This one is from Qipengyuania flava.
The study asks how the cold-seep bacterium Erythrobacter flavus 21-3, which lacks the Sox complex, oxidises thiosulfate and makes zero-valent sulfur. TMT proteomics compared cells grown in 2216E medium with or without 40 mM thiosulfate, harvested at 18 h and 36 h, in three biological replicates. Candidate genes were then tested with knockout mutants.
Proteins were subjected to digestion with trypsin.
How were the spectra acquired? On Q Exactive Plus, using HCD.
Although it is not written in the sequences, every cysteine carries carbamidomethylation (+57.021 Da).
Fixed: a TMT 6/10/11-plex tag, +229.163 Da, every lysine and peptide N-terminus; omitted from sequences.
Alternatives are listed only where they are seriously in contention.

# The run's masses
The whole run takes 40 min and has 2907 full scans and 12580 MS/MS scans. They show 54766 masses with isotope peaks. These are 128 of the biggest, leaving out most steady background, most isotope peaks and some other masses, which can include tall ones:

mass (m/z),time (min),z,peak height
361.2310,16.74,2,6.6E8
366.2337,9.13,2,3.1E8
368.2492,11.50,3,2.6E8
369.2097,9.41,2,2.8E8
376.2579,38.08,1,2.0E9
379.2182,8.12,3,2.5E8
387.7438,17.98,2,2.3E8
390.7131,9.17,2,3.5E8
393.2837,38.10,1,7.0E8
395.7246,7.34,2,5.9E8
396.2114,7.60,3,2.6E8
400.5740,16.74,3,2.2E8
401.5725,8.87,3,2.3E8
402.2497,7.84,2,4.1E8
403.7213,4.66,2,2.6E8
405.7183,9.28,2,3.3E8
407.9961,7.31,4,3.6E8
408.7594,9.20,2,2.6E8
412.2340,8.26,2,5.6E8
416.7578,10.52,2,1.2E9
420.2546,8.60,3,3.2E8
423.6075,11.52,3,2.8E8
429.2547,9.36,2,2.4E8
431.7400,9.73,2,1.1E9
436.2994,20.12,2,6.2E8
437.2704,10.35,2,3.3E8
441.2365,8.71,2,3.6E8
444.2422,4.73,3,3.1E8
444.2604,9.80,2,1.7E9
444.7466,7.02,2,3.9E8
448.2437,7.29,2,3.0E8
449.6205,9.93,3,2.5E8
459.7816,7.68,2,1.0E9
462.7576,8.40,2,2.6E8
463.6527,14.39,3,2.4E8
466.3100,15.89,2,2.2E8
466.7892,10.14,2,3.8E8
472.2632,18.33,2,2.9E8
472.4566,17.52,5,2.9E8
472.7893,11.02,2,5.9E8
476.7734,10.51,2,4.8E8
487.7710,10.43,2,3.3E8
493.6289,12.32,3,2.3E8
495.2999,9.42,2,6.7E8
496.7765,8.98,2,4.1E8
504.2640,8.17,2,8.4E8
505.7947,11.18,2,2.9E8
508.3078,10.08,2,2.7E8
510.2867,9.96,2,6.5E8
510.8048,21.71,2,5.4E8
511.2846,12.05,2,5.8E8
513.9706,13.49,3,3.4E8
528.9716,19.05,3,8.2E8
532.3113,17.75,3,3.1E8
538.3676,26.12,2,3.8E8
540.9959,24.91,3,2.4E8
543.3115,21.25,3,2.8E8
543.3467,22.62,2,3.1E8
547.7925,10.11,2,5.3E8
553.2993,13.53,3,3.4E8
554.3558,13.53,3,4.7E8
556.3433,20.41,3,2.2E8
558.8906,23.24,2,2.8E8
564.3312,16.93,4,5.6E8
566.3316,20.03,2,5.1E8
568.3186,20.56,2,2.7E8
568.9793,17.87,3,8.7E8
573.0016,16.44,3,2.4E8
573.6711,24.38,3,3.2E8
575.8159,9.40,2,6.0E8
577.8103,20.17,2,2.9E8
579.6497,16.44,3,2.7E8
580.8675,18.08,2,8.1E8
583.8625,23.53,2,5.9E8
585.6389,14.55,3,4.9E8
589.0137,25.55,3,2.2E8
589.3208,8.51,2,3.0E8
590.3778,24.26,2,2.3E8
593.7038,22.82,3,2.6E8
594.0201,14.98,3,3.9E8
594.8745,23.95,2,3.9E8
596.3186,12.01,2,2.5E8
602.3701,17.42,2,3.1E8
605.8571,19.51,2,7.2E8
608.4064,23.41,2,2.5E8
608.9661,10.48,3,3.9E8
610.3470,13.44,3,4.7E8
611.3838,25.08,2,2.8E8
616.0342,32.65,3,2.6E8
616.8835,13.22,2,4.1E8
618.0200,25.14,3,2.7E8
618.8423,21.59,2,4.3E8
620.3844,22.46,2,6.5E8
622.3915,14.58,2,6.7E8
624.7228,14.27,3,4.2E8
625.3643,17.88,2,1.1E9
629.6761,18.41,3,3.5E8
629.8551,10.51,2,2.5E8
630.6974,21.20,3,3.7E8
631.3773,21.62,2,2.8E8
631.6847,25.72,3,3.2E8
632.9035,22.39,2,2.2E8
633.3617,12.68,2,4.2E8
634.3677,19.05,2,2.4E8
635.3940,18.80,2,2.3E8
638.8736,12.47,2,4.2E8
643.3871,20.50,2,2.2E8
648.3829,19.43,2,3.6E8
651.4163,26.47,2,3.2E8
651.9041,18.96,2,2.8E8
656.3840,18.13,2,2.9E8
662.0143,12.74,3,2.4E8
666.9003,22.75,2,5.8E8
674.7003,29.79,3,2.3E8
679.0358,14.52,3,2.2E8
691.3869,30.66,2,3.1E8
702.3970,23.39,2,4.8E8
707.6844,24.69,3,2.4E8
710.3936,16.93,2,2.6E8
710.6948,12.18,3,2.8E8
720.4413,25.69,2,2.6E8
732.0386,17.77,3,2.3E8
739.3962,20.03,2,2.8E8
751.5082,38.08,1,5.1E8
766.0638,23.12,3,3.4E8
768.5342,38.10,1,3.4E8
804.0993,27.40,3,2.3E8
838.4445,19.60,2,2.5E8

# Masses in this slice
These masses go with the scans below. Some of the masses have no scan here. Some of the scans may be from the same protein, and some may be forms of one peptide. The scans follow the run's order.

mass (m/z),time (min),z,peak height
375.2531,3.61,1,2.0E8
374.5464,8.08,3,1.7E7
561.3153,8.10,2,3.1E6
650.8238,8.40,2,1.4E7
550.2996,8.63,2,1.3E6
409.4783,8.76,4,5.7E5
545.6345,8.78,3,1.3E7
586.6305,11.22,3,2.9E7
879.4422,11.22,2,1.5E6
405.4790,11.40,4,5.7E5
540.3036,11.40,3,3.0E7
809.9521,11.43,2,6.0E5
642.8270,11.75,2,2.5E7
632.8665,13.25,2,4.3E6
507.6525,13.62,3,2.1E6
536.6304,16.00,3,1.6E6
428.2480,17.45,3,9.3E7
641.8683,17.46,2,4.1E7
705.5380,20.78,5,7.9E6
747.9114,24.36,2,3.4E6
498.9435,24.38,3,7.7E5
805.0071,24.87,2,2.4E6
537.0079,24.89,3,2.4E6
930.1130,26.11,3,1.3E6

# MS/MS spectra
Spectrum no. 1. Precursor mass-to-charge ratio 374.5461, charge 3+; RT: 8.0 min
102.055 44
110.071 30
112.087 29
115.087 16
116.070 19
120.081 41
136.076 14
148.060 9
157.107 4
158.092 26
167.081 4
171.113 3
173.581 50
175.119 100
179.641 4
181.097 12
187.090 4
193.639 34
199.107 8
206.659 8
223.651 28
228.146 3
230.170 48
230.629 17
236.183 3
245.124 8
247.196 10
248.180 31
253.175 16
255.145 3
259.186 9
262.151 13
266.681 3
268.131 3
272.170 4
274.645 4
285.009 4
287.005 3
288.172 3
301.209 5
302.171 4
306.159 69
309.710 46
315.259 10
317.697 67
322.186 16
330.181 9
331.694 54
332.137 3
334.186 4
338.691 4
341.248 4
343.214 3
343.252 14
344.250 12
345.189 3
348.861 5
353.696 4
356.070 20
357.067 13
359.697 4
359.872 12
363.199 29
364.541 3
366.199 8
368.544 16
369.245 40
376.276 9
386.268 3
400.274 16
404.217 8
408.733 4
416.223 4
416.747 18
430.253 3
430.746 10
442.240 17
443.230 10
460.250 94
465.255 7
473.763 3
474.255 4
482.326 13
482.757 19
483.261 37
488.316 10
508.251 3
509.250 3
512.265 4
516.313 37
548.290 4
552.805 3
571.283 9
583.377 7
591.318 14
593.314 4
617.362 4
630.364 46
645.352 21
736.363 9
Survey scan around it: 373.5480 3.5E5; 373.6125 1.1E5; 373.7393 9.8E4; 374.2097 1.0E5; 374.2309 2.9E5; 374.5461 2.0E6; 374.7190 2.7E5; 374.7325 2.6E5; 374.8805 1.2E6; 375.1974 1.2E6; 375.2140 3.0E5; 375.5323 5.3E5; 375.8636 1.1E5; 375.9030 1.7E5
Marked peaks: 175.119 [y1], 460.250 [y4], 331.694 [b3++], 230.170 [intact tag], 102.055 [Imm-E], 120.081 [Imm-F], 516.313 [b2-NH3], 193.639 [b1++], 363.199 [y3], 112.087 [Imm-R-NH3], 158.092 [y1-NH3], 645.352 [b3-NH3], 230.629 [y4++], 442.240 [y4-H2O], 368.544 [precursor-H2O+++], 262.151 [y2], 430.746 [b5++], 443.230 [y4-NH3], 571.283 [y5-H2O], 736.363 [y6], 245.124 [y2-NH3], 465.255 [b6-H2O++], 474.255 [b6++], 157.107 [y1-H2O], 345.189 [y3-H2O], 386.268 [b1]
Sequence: RFEPTSR 95%
From: CinA family protein (D0Y83_11085, A0A5P6NCQ5, Qipengyuania flava)

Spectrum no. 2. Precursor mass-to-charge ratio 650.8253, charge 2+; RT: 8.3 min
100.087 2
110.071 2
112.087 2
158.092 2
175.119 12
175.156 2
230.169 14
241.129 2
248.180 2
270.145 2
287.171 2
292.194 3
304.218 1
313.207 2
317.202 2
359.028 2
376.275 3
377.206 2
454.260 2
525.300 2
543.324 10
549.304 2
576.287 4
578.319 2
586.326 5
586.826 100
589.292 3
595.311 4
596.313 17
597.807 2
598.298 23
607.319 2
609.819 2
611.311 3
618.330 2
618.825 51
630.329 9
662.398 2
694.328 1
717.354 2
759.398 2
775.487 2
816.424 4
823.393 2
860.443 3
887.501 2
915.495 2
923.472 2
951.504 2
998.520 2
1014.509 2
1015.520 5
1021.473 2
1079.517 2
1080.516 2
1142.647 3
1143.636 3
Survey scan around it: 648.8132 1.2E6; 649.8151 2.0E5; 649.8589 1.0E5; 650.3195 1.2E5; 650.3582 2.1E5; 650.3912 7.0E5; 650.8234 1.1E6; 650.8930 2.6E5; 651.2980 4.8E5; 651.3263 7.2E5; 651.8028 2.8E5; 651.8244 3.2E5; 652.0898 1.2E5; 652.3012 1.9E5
Marked peaks: 618.825 [precursor-CH4SO++], 230.169 [intact tag], 175.119 [y1], 543.324 [y5-CH4SO], 630.329 [b4-CH4SO], 816.424 [b6-CH4SO], 860.443 [y8-CH4SO], 915.495 [b7-CH4SO], 823.393 [y7], 607.319 [y5], 759.398 [y7-CH4SO], 112.087 [Imm-R-NH3], 158.092 [y1-NH3], 377.206 [b1], 694.328 [b4]
Sequence: M[+15.9949]TTDSVVM[+15.9949]R 90%
From: Fructose-1,6-bisphosphatase (glpX, A0A5P6N8G1, Qipengyuania flava)

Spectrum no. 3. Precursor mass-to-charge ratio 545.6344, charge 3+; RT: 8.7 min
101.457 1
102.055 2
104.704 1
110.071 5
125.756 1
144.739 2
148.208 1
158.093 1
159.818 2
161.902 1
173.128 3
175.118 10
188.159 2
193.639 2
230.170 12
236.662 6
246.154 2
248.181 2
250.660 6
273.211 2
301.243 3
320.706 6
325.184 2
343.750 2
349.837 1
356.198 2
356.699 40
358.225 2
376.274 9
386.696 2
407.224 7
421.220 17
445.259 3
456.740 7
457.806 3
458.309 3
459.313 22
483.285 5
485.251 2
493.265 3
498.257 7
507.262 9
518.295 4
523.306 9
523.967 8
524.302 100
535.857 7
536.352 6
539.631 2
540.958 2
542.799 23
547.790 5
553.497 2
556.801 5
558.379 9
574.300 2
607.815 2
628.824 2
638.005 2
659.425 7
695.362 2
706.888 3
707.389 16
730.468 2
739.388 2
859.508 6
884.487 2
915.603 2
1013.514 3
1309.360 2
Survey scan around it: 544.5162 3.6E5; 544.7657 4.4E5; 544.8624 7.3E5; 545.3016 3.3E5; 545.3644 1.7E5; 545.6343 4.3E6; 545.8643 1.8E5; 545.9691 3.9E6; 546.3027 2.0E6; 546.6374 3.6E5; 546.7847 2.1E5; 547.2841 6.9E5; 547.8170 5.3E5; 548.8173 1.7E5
Marked peaks: 524.302 [precursor-CH4SO+++], 356.699 [b4++], 459.313 [y2-CH4SO], 421.220 [b5++], 230.170 [intact tag], 507.262 [b7++], 376.274 [y1], 523.306 [y2], 558.379 [y3-CH4SO], 498.257 [b7-H2O++], 456.740 [b6++], 659.425 [y4-CH4SO], 250.660 [b2++], 859.508 [y6-CH4SO], 483.285 [b2-NH3], 556.801 [b8++], 547.790 [b8-H2O++], 1013.514 [b7], 695.362 [b4-NH3], 539.631 [precursor-H2O+++], 102.055 [Imm-E], 193.639 [b1++], 730.468 [y5-CH4SO]
Sequence: RNPDEATVM[+15.9949]K 99%
From: NADH-quinone oxidoreductase subunit J (D0Y83_11405, A0A222ETW0, Qipengyuania flava)

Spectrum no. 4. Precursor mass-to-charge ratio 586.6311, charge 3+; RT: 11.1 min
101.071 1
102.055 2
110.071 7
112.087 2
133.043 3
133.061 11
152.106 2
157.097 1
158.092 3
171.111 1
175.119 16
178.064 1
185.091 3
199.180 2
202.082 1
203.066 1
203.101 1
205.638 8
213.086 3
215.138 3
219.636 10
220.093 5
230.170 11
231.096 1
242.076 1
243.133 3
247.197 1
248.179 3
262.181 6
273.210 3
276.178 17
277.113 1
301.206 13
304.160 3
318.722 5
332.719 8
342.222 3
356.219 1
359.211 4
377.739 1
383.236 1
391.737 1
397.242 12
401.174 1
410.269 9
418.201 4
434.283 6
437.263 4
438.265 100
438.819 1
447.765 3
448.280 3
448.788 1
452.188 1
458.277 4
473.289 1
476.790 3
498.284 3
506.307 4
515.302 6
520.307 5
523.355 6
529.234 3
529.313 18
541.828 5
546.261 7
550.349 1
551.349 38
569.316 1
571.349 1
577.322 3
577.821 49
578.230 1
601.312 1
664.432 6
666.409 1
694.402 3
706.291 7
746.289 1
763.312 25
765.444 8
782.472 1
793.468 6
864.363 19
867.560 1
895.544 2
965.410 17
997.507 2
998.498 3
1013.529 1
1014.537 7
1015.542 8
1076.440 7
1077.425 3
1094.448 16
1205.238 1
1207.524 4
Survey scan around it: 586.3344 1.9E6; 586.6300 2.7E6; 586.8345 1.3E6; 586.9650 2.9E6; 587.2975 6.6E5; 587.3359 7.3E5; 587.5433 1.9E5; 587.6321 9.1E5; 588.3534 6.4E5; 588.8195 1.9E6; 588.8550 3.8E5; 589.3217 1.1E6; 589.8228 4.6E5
Marked peaks: 438.265 [b2], 551.349 [b3], 763.312 [y6], 864.363 [y7], 965.410 [y8], 276.178 [b3++], 175.119 [y1], 1094.448 [y9], 301.206 [b1], 397.242 [b5++], 230.170 [intact tag], 219.636 [b2++], 410.269 [a2], 332.719 [b4++], 546.261 [y4], 110.071 [Imm-H], 706.291 [y5], 1076.440 [y9-H2O], 523.355 [a3], 793.468 [b5], 664.432 [b4], 418.201 [y3], 1207.524 [y10], 1077.425 [y9-NH3], 215.138 [internal-LE-CO], 243.133 [internal-LE], 273.210 [a1], 185.091 [internal-TT-H2O], 529.234 [y4-NH3], 158.092 [y1-NH3], 213.086 [internal-ET-H2O], 498.284 [b7++], 304.160 [y2], 133.043 [Imm-C(cam)], 447.765 [b6++], 112.087 [Imm-R-NH3], 102.055 [Imm-E], 746.289 [y6-NH3], 401.174 [y3-NH3], 203.101 [internal-TT], 356.219 [internal-ILE], 231.096 [internal-ET], 101.071 [Imm-Q]
Sequence: AHILETTGCQNER 99%
From: Adenylosuccinate synthetase (purA, A0A5P6N783, Qipengyuania flava)

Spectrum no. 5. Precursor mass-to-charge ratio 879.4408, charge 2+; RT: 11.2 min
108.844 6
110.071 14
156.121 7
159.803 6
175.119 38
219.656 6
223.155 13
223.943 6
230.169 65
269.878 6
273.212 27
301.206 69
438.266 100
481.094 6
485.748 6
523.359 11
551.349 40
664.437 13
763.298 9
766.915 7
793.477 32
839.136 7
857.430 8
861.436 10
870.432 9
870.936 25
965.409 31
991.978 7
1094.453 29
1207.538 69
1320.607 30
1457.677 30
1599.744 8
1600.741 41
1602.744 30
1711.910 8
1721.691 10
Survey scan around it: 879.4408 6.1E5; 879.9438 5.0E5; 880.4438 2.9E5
Same neutral mass as scan 4, at another charge and at about the same time. Shared peaks include that scan's b2, b3, b4, b5, y1, y8, y9 and y10.
Marked peaks: 438.266 [b2], 301.206 [b1], 1207.538 [y10], 230.169 [intact tag], 551.349 [b3], 175.119 [y1], 793.477 [b5], 965.409 [y8], 1320.607 [y11], 1457.677 [y12], 1094.453 [y9], 273.212 [a1], 870.936 [precursor-NH3++], 110.071 [Imm-H], 664.437 [b4], 523.359 [a3], 870.432 [precursor-H2O++]
Sequence: AHILETTGCQNER 99%
From: Adenylosuccinate synthetase (purA, A0A5P6N783, Qipengyuania flava)

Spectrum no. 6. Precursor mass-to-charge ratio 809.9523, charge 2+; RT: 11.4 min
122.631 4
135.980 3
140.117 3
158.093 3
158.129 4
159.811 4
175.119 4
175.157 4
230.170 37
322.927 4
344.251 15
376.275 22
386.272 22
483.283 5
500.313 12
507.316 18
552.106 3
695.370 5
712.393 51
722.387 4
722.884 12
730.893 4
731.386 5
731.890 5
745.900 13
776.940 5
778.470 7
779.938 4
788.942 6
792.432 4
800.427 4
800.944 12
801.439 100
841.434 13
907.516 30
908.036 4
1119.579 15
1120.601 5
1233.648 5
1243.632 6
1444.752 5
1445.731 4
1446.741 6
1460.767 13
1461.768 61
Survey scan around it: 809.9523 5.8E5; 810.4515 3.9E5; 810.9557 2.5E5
Marked peaks: 801.439 [precursor-NH3++], 712.393 [b4], 230.170 [intact tag], 907.516 [y6], 376.275 [y1], 386.272 [b1], 507.316 [y2], 1119.579 [y8], 841.434 [b5], 800.944 [precursor-H2O++], 500.313 [b2], 778.470 [y5], 1243.632 [b9], 1233.648 [y9], 483.283 [b2-NH3], 695.370 [b4-NH3]
Sequence: RNPDEATVMK 99%
From: NADH-quinone oxidoreductase subunit J (D0Y83_11405, A0A222ETW0, Qipengyuania flava)

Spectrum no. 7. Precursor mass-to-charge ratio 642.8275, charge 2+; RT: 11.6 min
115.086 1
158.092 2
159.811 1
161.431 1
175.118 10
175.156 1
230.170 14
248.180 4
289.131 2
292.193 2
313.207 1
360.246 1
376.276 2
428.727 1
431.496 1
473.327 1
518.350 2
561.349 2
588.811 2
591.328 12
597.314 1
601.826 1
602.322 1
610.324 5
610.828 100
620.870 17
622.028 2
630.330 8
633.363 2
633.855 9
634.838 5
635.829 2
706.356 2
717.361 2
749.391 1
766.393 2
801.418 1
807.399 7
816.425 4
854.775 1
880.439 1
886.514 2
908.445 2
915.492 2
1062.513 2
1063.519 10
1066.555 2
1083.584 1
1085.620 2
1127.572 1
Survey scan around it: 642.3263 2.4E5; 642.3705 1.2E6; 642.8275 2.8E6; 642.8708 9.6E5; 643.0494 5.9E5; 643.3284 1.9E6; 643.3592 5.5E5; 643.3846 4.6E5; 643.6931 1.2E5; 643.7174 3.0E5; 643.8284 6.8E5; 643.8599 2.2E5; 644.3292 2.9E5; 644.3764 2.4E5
Compared with scan 2, this peptide measures about 16.00 Da lighter. Shared peaks include that scan's y1. Shifted by that mass: scan 2's y5 to 591.328, y7 to 807.399.
Marked peaks: 610.828 [precursor-CH4SO++], 230.170 [intact tag], 591.328 [y5], 175.118 [y1], 630.330 [b4-CH4SO], 807.399 [y7], 816.425 [b6-CH4SO], 158.092 [y1-NH3], 289.131 [y2-NH3], 915.492 [b7-CH4SO], 908.445 [y8], 706.356 [y6], 717.361 [b5-CH4SO], 880.439 [b6]
Sequence: M[+15.9949]TTDSVVMR 90%
From: Fructose-1,6-bisphosphatase (glpX, A0A5P6N8G1, Qipengyuania flava)

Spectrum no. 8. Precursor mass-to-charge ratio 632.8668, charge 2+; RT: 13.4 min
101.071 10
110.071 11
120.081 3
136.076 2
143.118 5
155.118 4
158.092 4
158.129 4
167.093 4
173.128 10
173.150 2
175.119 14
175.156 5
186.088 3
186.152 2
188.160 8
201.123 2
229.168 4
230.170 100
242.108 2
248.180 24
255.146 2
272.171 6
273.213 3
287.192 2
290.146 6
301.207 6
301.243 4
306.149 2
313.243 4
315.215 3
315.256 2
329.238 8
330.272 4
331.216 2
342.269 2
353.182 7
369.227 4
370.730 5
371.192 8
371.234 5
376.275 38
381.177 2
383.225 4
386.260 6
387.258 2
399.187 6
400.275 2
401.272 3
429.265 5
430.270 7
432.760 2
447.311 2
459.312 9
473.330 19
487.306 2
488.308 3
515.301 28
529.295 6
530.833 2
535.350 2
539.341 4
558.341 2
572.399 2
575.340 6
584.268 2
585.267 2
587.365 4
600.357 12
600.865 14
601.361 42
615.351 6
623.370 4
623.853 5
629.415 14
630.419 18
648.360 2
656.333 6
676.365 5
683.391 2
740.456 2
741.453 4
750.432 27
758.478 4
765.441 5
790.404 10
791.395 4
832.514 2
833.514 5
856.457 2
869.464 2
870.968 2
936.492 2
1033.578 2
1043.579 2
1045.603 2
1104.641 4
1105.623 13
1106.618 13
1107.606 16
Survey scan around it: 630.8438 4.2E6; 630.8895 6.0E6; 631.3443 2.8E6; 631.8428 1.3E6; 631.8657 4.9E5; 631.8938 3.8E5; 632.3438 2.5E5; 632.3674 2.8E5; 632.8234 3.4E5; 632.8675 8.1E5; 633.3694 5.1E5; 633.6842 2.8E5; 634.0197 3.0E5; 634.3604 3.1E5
Marked peaks: 230.170 [intact tag], 376.275 [y1], 515.301 [b3], 750.432 [y4], 329.238 [b1], 301.243 [a1], 539.341 [y2], 136.076 [Imm-Y], 400.275 [b2], 487.306 [a3], 936.492 [y6]
Sequence: VADPNYK 95%
From: Adenylosuccinate synthetase (purA, A0A5P6N783, Qipengyuania flava)

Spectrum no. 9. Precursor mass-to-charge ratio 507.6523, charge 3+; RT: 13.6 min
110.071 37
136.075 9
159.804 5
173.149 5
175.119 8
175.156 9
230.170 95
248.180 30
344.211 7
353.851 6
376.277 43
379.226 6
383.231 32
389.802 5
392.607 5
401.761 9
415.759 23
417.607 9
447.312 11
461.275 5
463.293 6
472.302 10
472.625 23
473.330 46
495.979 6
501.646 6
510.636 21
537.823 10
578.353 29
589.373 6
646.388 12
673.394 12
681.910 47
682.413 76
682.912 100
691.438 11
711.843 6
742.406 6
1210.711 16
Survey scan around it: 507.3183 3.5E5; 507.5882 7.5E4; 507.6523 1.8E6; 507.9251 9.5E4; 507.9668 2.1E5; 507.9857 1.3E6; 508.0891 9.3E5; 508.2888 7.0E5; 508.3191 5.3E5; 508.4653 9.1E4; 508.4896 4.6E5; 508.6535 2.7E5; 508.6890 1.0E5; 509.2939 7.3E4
Marked peaks: 230.170 [intact tag], 376.277 [y1], 578.353 [y3], 415.759 [b3++], 691.438 [y4], 447.312 [y2], 472.302 [b4++], 537.823 [b5++], 344.211 [b1], 463.293 [b4-H2O++], 589.373 [y6++], 501.646 [precursor-H2O+++]
Sequence: NKEIMAK 99%
From: Sec-independent protein translocase protein TatB (tatB, A0A3T1CGV2, Qipengyuania flava)

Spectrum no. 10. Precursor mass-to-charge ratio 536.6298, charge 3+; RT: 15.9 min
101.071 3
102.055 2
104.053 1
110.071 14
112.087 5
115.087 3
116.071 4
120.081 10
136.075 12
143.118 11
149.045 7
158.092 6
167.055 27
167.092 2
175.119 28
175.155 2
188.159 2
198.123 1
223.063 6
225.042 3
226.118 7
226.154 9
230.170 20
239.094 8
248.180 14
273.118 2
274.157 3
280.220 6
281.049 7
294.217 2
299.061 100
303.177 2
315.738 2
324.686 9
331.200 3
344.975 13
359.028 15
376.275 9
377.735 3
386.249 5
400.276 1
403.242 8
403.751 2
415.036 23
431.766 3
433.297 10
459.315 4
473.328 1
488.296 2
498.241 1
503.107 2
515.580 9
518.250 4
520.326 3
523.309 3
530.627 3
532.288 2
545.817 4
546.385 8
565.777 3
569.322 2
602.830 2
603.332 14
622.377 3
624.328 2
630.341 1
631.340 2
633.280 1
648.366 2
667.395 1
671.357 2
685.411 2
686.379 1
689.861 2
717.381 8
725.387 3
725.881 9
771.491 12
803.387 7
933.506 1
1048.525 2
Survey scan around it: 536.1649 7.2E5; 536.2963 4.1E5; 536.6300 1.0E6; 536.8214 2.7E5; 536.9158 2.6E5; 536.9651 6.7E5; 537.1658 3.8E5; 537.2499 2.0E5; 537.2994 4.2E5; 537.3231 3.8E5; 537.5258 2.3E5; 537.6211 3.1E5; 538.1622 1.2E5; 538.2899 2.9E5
Marked peaks: 175.119 [y1], 230.170 [intact tag], 603.332 [b6++], 717.381 [b8++], 803.387 [y7], 158.092 [y1-NH3], 112.087 [Imm-R-NH3], 518.250 [y4], 545.817 [b5++], 431.766 [b3++], 530.627 [precursor-H2O+++], 294.217 [b1++], 273.118 [y2-NH3], 488.296 [b4++], 633.280 [y5]
Sequence: KW[+31.9898]GIDDLDR 90%
From: Fructose-1,6-bisphosphatase (glpX, A0A5P6N8G1, Qipengyuania flava)

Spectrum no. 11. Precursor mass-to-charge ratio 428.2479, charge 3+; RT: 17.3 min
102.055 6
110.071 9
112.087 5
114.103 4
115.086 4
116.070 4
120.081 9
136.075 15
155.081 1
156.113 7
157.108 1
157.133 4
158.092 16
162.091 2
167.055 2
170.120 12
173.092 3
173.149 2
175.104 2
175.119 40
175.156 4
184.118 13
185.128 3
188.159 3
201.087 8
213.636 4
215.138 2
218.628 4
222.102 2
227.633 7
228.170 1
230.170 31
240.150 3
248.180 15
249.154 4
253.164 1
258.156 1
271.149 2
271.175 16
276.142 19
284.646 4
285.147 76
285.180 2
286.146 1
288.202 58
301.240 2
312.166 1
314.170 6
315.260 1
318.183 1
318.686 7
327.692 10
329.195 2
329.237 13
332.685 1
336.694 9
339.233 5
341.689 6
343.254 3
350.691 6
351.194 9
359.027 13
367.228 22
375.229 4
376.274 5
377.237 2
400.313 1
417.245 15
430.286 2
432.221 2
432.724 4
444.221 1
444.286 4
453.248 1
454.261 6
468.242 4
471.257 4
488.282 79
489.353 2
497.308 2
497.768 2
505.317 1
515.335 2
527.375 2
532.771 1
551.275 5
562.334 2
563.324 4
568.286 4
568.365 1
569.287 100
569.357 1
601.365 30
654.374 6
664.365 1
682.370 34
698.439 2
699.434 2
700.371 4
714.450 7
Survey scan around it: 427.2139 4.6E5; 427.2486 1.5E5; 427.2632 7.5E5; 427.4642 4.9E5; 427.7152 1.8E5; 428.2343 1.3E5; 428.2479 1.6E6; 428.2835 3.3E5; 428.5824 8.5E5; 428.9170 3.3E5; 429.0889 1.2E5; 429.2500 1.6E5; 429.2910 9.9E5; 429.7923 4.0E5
Marked peaks: 569.287 [b3], 488.282 [y4], 285.147 [b3++], 288.202 [y2], 175.119 [y1], 682.370 [b4], 230.170 [intact tag], 601.365 [y5], 367.228 [b1], 276.142 [b3-H2O++], 158.092 [y1-NH3], 271.175 [y2-NH3], 417.245 [y3], 184.118 [b1++], 110.071 [Imm-H], 201.087 [internal-AE], 227.633 [b2++], 714.450 [y6], 454.261 [b2], 341.689 [b4++], 102.055 [Imm-E], 654.374 [a4], 314.170 [internal-IAE], 339.233 [a1], 551.275 [b3-H2O], 112.087 [Imm-R-NH3], 218.628 [b2-H2O++], 471.257 [y4-NH3], 157.133 [internal-IA-CO], 185.128 [internal-IA], 173.092 [internal-AE-CO], 664.365 [b4-H2O], 157.108 [y1-H2O], 332.685 [b4-H2O++]
Sequence: HSDLIAELR 99%
From: Fructose-1,6-bisphosphatase (glpX, A0A5P6N8G1, Qipengyuania flava)

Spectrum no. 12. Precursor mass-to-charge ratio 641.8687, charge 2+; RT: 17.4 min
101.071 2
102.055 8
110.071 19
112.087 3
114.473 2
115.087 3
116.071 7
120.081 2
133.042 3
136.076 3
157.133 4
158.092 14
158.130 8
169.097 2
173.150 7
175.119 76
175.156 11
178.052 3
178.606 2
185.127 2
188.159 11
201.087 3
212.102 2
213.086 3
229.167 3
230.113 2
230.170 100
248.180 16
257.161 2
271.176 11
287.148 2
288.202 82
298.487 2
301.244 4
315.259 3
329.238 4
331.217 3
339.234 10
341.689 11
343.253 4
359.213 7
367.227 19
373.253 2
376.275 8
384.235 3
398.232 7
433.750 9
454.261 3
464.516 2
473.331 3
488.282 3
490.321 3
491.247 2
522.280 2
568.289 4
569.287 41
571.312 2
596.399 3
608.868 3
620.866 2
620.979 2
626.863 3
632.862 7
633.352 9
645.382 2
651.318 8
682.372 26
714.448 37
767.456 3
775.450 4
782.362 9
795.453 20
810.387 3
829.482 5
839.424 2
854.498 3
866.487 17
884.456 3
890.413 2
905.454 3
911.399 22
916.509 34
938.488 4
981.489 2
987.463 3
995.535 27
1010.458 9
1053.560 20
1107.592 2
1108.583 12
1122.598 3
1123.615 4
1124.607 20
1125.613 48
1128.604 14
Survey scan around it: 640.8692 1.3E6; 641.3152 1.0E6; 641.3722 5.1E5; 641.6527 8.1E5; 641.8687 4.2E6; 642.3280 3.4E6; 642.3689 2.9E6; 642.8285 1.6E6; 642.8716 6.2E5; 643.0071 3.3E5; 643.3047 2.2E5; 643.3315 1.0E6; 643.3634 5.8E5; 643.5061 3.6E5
The same neutral mass as scan 11, at another charge and at about the same time. Recurring here: scan 11's b2, b3, b4, b4++, y1, y2, y4 and y6.
Marked peaks: 230.170 [intact tag], 288.202 [y2], 175.119 [y1], 569.287 [b3], 714.448 [y6], 916.509 [y8], 995.535 [b7], 682.372 [b4], 795.453 [b5], 110.071 [Imm-H], 367.227 [b1], 866.487 [b6], 158.092 [y1-NH3], 271.176 [y2-NH3], 341.689 [b4++], 339.234 [a1], 633.352 [precursor-NH3++], 433.750 [b6++], 102.055 [Imm-E], 398.232 [b5++], 632.862 [precursor-H2O++], 829.482 [y7], 157.133 [internal-IA-CO], 112.087 [Imm-R-NH3], 767.456 [a5], 488.282 [y4], 454.261 [b2], 201.087 [internal-AE], 185.127 [internal-IA]
Sequence: HSDLIAELR 99%
From: Fructose-1,6-bisphosphatase (glpX, A0A5P6N8G1, Qipengyuania flava)

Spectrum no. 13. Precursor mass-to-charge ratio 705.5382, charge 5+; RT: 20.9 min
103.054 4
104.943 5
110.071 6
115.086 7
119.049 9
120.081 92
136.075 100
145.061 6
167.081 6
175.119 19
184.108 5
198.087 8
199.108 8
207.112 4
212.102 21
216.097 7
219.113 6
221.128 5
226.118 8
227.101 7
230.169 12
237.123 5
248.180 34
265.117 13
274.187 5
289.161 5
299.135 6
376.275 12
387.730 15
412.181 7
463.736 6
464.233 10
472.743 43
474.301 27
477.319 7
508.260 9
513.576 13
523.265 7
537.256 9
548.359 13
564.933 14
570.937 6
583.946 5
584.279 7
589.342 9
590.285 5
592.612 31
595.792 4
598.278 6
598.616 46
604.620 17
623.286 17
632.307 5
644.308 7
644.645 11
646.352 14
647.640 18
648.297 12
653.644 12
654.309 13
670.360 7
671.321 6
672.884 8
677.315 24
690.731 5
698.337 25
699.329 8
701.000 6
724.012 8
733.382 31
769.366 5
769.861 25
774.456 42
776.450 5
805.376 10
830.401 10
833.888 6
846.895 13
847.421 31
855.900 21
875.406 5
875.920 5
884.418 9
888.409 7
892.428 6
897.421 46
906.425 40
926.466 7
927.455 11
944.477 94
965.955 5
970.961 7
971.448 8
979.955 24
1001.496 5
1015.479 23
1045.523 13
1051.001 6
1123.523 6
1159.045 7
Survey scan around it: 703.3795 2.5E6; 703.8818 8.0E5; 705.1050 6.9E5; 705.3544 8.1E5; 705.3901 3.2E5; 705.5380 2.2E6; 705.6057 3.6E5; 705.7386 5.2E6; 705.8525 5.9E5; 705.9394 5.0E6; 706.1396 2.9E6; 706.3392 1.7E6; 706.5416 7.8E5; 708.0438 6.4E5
Marked peaks: none made
Sequence: unidentified

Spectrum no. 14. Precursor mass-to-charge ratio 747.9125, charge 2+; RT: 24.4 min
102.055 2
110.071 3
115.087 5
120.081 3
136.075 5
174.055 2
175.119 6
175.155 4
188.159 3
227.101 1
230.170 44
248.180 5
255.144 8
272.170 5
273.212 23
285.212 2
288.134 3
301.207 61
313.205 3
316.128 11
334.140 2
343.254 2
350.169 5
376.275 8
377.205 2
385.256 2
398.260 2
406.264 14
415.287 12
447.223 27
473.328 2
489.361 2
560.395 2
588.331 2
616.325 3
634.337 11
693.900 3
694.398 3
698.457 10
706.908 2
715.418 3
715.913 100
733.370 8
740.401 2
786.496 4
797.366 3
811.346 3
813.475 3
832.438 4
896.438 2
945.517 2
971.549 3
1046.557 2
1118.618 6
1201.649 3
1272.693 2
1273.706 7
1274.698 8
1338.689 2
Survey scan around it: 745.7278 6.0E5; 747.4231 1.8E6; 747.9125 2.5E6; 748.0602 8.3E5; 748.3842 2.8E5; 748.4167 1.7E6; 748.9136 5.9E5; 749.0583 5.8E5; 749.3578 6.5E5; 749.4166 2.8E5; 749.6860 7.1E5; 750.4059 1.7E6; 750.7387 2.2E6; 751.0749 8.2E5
Marked peaks: 715.913 [precursor-CH4SO++], 230.170 [intact tag], 698.457 [y6], 733.370 [b5-CH4SO], 255.144 [y2-NH3], 175.119 [y1], 1118.618 [y10], 272.170 [y2], 832.438 [b6-CH4SO], 971.549 [y9], 120.081 [Imm-F], 797.366 [b5], 813.475 [y7], 385.256 [y3], 377.205 [b1], 945.517 [b7-CH4SO], 896.438 [b6]
Sequence: M[+15.9949]FGTDVITLPR 90%
From: Cell division ATP-binding protein FtsE (ftsE, A0A3T1CFP3, Qipengyuania flava)

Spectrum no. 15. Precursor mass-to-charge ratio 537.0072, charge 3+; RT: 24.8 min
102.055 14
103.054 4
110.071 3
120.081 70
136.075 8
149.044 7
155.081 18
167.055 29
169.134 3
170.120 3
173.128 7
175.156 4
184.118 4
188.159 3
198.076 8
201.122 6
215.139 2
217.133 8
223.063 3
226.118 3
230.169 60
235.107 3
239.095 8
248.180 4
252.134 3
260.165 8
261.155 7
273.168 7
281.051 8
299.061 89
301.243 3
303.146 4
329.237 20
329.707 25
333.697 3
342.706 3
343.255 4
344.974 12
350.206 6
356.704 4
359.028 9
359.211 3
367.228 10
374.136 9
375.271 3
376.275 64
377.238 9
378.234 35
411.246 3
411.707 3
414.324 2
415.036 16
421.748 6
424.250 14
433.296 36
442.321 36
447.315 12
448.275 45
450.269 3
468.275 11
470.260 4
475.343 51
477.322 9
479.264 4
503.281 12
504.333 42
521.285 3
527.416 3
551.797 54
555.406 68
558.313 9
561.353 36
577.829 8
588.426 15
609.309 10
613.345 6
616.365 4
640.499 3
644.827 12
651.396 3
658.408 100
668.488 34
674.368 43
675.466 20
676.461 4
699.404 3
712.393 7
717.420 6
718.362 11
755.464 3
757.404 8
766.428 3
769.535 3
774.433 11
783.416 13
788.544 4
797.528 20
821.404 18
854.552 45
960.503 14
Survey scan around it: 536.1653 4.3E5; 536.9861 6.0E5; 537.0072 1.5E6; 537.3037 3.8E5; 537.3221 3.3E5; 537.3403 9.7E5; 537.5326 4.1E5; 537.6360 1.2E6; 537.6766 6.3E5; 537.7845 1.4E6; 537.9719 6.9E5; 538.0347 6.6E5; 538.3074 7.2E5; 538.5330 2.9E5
Marked peaks: 658.408 [y5], 555.406 [b3], 376.275 [y1], 230.169 [intact tag], 854.552 [b6], 504.333 [y3], 433.296 [y2], 442.321 [b2], 561.353 [y4], 378.234 [y6++], 668.488 [b4], 329.707 [y5++], 797.528 [b5], 329.237 [b1], 102.055 [Imm-E], 755.464 [y6], 226.118 [internal-PGA], 640.499 [a4], 769.535 [a5], 527.416 [a3], 301.243 [a1], 252.134 [internal-GPP], 414.324 [a2]
Sequence: VLLIEGPPGAGK 99%
From: Uncharacterized protein (EKJ_11470, A0A3T1CH70, Qipengyuania flava)
Likely co-fragmented peptide: FAPEM[+15.9949]ISIVK [z=3] - 448.275 [b2], 475.343 [y2], 588.426 [y3], 674.368 [b4], 788.544 [y5], 821.404 [b5]

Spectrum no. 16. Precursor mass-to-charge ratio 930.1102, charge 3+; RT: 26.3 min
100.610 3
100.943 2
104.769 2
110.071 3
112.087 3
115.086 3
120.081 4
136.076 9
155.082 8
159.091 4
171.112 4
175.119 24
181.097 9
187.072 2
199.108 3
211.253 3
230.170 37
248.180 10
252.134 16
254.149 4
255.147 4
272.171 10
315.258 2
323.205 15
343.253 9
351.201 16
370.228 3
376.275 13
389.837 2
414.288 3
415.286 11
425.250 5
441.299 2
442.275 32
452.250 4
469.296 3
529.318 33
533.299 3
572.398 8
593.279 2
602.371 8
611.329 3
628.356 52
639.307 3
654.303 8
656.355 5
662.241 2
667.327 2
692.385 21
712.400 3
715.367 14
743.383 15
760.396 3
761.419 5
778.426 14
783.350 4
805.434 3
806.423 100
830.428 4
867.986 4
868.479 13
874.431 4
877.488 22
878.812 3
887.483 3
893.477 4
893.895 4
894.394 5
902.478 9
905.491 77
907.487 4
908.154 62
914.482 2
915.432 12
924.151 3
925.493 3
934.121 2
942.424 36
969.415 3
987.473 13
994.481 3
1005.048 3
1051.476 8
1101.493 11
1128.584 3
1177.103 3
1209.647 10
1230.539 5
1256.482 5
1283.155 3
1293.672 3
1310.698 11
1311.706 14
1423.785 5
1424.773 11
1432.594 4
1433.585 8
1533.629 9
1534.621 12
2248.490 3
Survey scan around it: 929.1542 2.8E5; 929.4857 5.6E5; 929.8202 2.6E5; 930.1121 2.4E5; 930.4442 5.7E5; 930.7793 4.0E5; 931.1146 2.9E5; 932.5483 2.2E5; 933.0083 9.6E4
Marked peaks: 806.423 [b5], 905.491 [b6], 628.356 [y5], 230.170 [intact tag], 942.424 [y18++], 529.318 [b3], 442.275 [y4], 175.119 [y1], 692.385 [b4], 252.134 [internal-PPG], 351.201 [internal-VPPG], 743.383 [y6], 778.426 [a5], 1534.621 [y14 isotope], 915.432 [y8], 1101.493 [y10], 1533.629 [y14], 343.253 [b1], 136.076 [Imm-Y], 155.082 [internal-PG], 894.394 [y17++ isotope], 1230.539 [y11], 425.250 [y4-NH3], 1432.594 [y13], 171.112 [internal-GI], 159.091 [Imm-W], 254.149 [internal-PGV], 452.250 [internal-PPGVT], 893.895 [y17++], 887.483 [b6-H2O], 414.288 [b2], 611.329 [y5-NH3], 112.087 [Imm-R-NH3], 315.258 [a1], 187.072 [internal-AD]
Sequence: IADYNVPPGVTSDEGEGDDWPGIR 99%
From: NADPH-dependent oxidoreductase (D0Y83_04900, A0A5P6N9H7, Qipengyuania flava)

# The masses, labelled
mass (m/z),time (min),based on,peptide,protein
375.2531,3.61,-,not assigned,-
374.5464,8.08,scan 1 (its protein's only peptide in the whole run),RFEPTSR,CinA family protein (A0A5P6NCQ5) (rests on one peptide)
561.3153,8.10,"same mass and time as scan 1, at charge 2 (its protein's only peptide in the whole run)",RFEPTSR,CinA family protein (A0A5P6NCQ5) (rests on one peptide)
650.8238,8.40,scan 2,M[+15.9949]TTDSVVM[+15.9949]R,glpX
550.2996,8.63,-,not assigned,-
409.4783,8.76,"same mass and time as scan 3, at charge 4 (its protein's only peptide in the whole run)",RNPDEATVM[+15.9949]K,NADH-quinone oxidoreductase subunit J (A0A222ETW0) (rests on one peptide)
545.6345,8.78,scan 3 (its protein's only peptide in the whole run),RNPDEATVM[+15.9949]K,NADH-quinone oxidoreductase subunit J (A0A222ETW0) (rests on one peptide)
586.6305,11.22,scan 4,AHILETTGCQNER,purA
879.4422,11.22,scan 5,AHILETTGCQNER,purA
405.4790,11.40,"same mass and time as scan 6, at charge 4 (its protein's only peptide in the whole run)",RNPDEATVMK,NADH-quinone oxidoreductase subunit J (A0A222ETW0) (rests on one peptide)
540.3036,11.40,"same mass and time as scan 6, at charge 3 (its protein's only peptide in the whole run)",RNPDEATVMK,NADH-quinone oxidoreductase subunit J (A0A222ETW0) (rests on one peptide)
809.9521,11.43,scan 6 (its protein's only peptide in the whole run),RNPDEATVMK,NADH-quinone oxidoreductase subunit J (A0A222ETW0) (rests on one peptide)
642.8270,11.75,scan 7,M[+15.9949]TTDSVVMR,glpX
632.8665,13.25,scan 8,VADPNYK,purA
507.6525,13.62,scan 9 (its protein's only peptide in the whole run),NKEIMAK,tatB (rests on one peptide)
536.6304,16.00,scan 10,KW[+31.9898]GIDDLDR,glpX
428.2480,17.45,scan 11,HSDLIAELR,glpX
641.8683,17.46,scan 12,HSDLIAELR,glpX
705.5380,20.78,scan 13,not assigned,-
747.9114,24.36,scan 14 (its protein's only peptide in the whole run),M[+15.9949]FGTDVITLPR,ftsE (rests on one peptide)
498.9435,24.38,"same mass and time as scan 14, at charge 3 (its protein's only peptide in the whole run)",M[+15.9949]FGTDVITLPR,ftsE (rests on one peptide)
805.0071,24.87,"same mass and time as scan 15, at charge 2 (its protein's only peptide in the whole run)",VLLIEGPPGAGK,Uncharacterized protein (A0A3T1CH70) (rests on one peptide)
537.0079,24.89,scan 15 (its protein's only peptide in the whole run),VLLIEGPPGAGK,Uncharacterized protein (A0A3T1CH70) (rests on one peptide)
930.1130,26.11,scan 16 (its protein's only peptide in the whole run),IADYNVPPGVTSDEGEGDDWPGIR,NADPH-dependent oxidoreductase (A0A5P6N9H7) (rests on one peptide)

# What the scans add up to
- Scans 2, 7, 10, 11 and 12: 3 peptides of Fructose-1,6-bisphosphatase (glpX, A0A5P6N8G1, Qipengyuania flava). These scans cover residues 178-186, 256-264 and 300-308 of its 324 residues.
- Scans 4, 5 and 8: 2 peptides of Adenylosuccinate synthetase (purA, A0A5P6N783, Qipengyuania flava). These scans cover residues 34-46 and 223-229 of its 533 residues.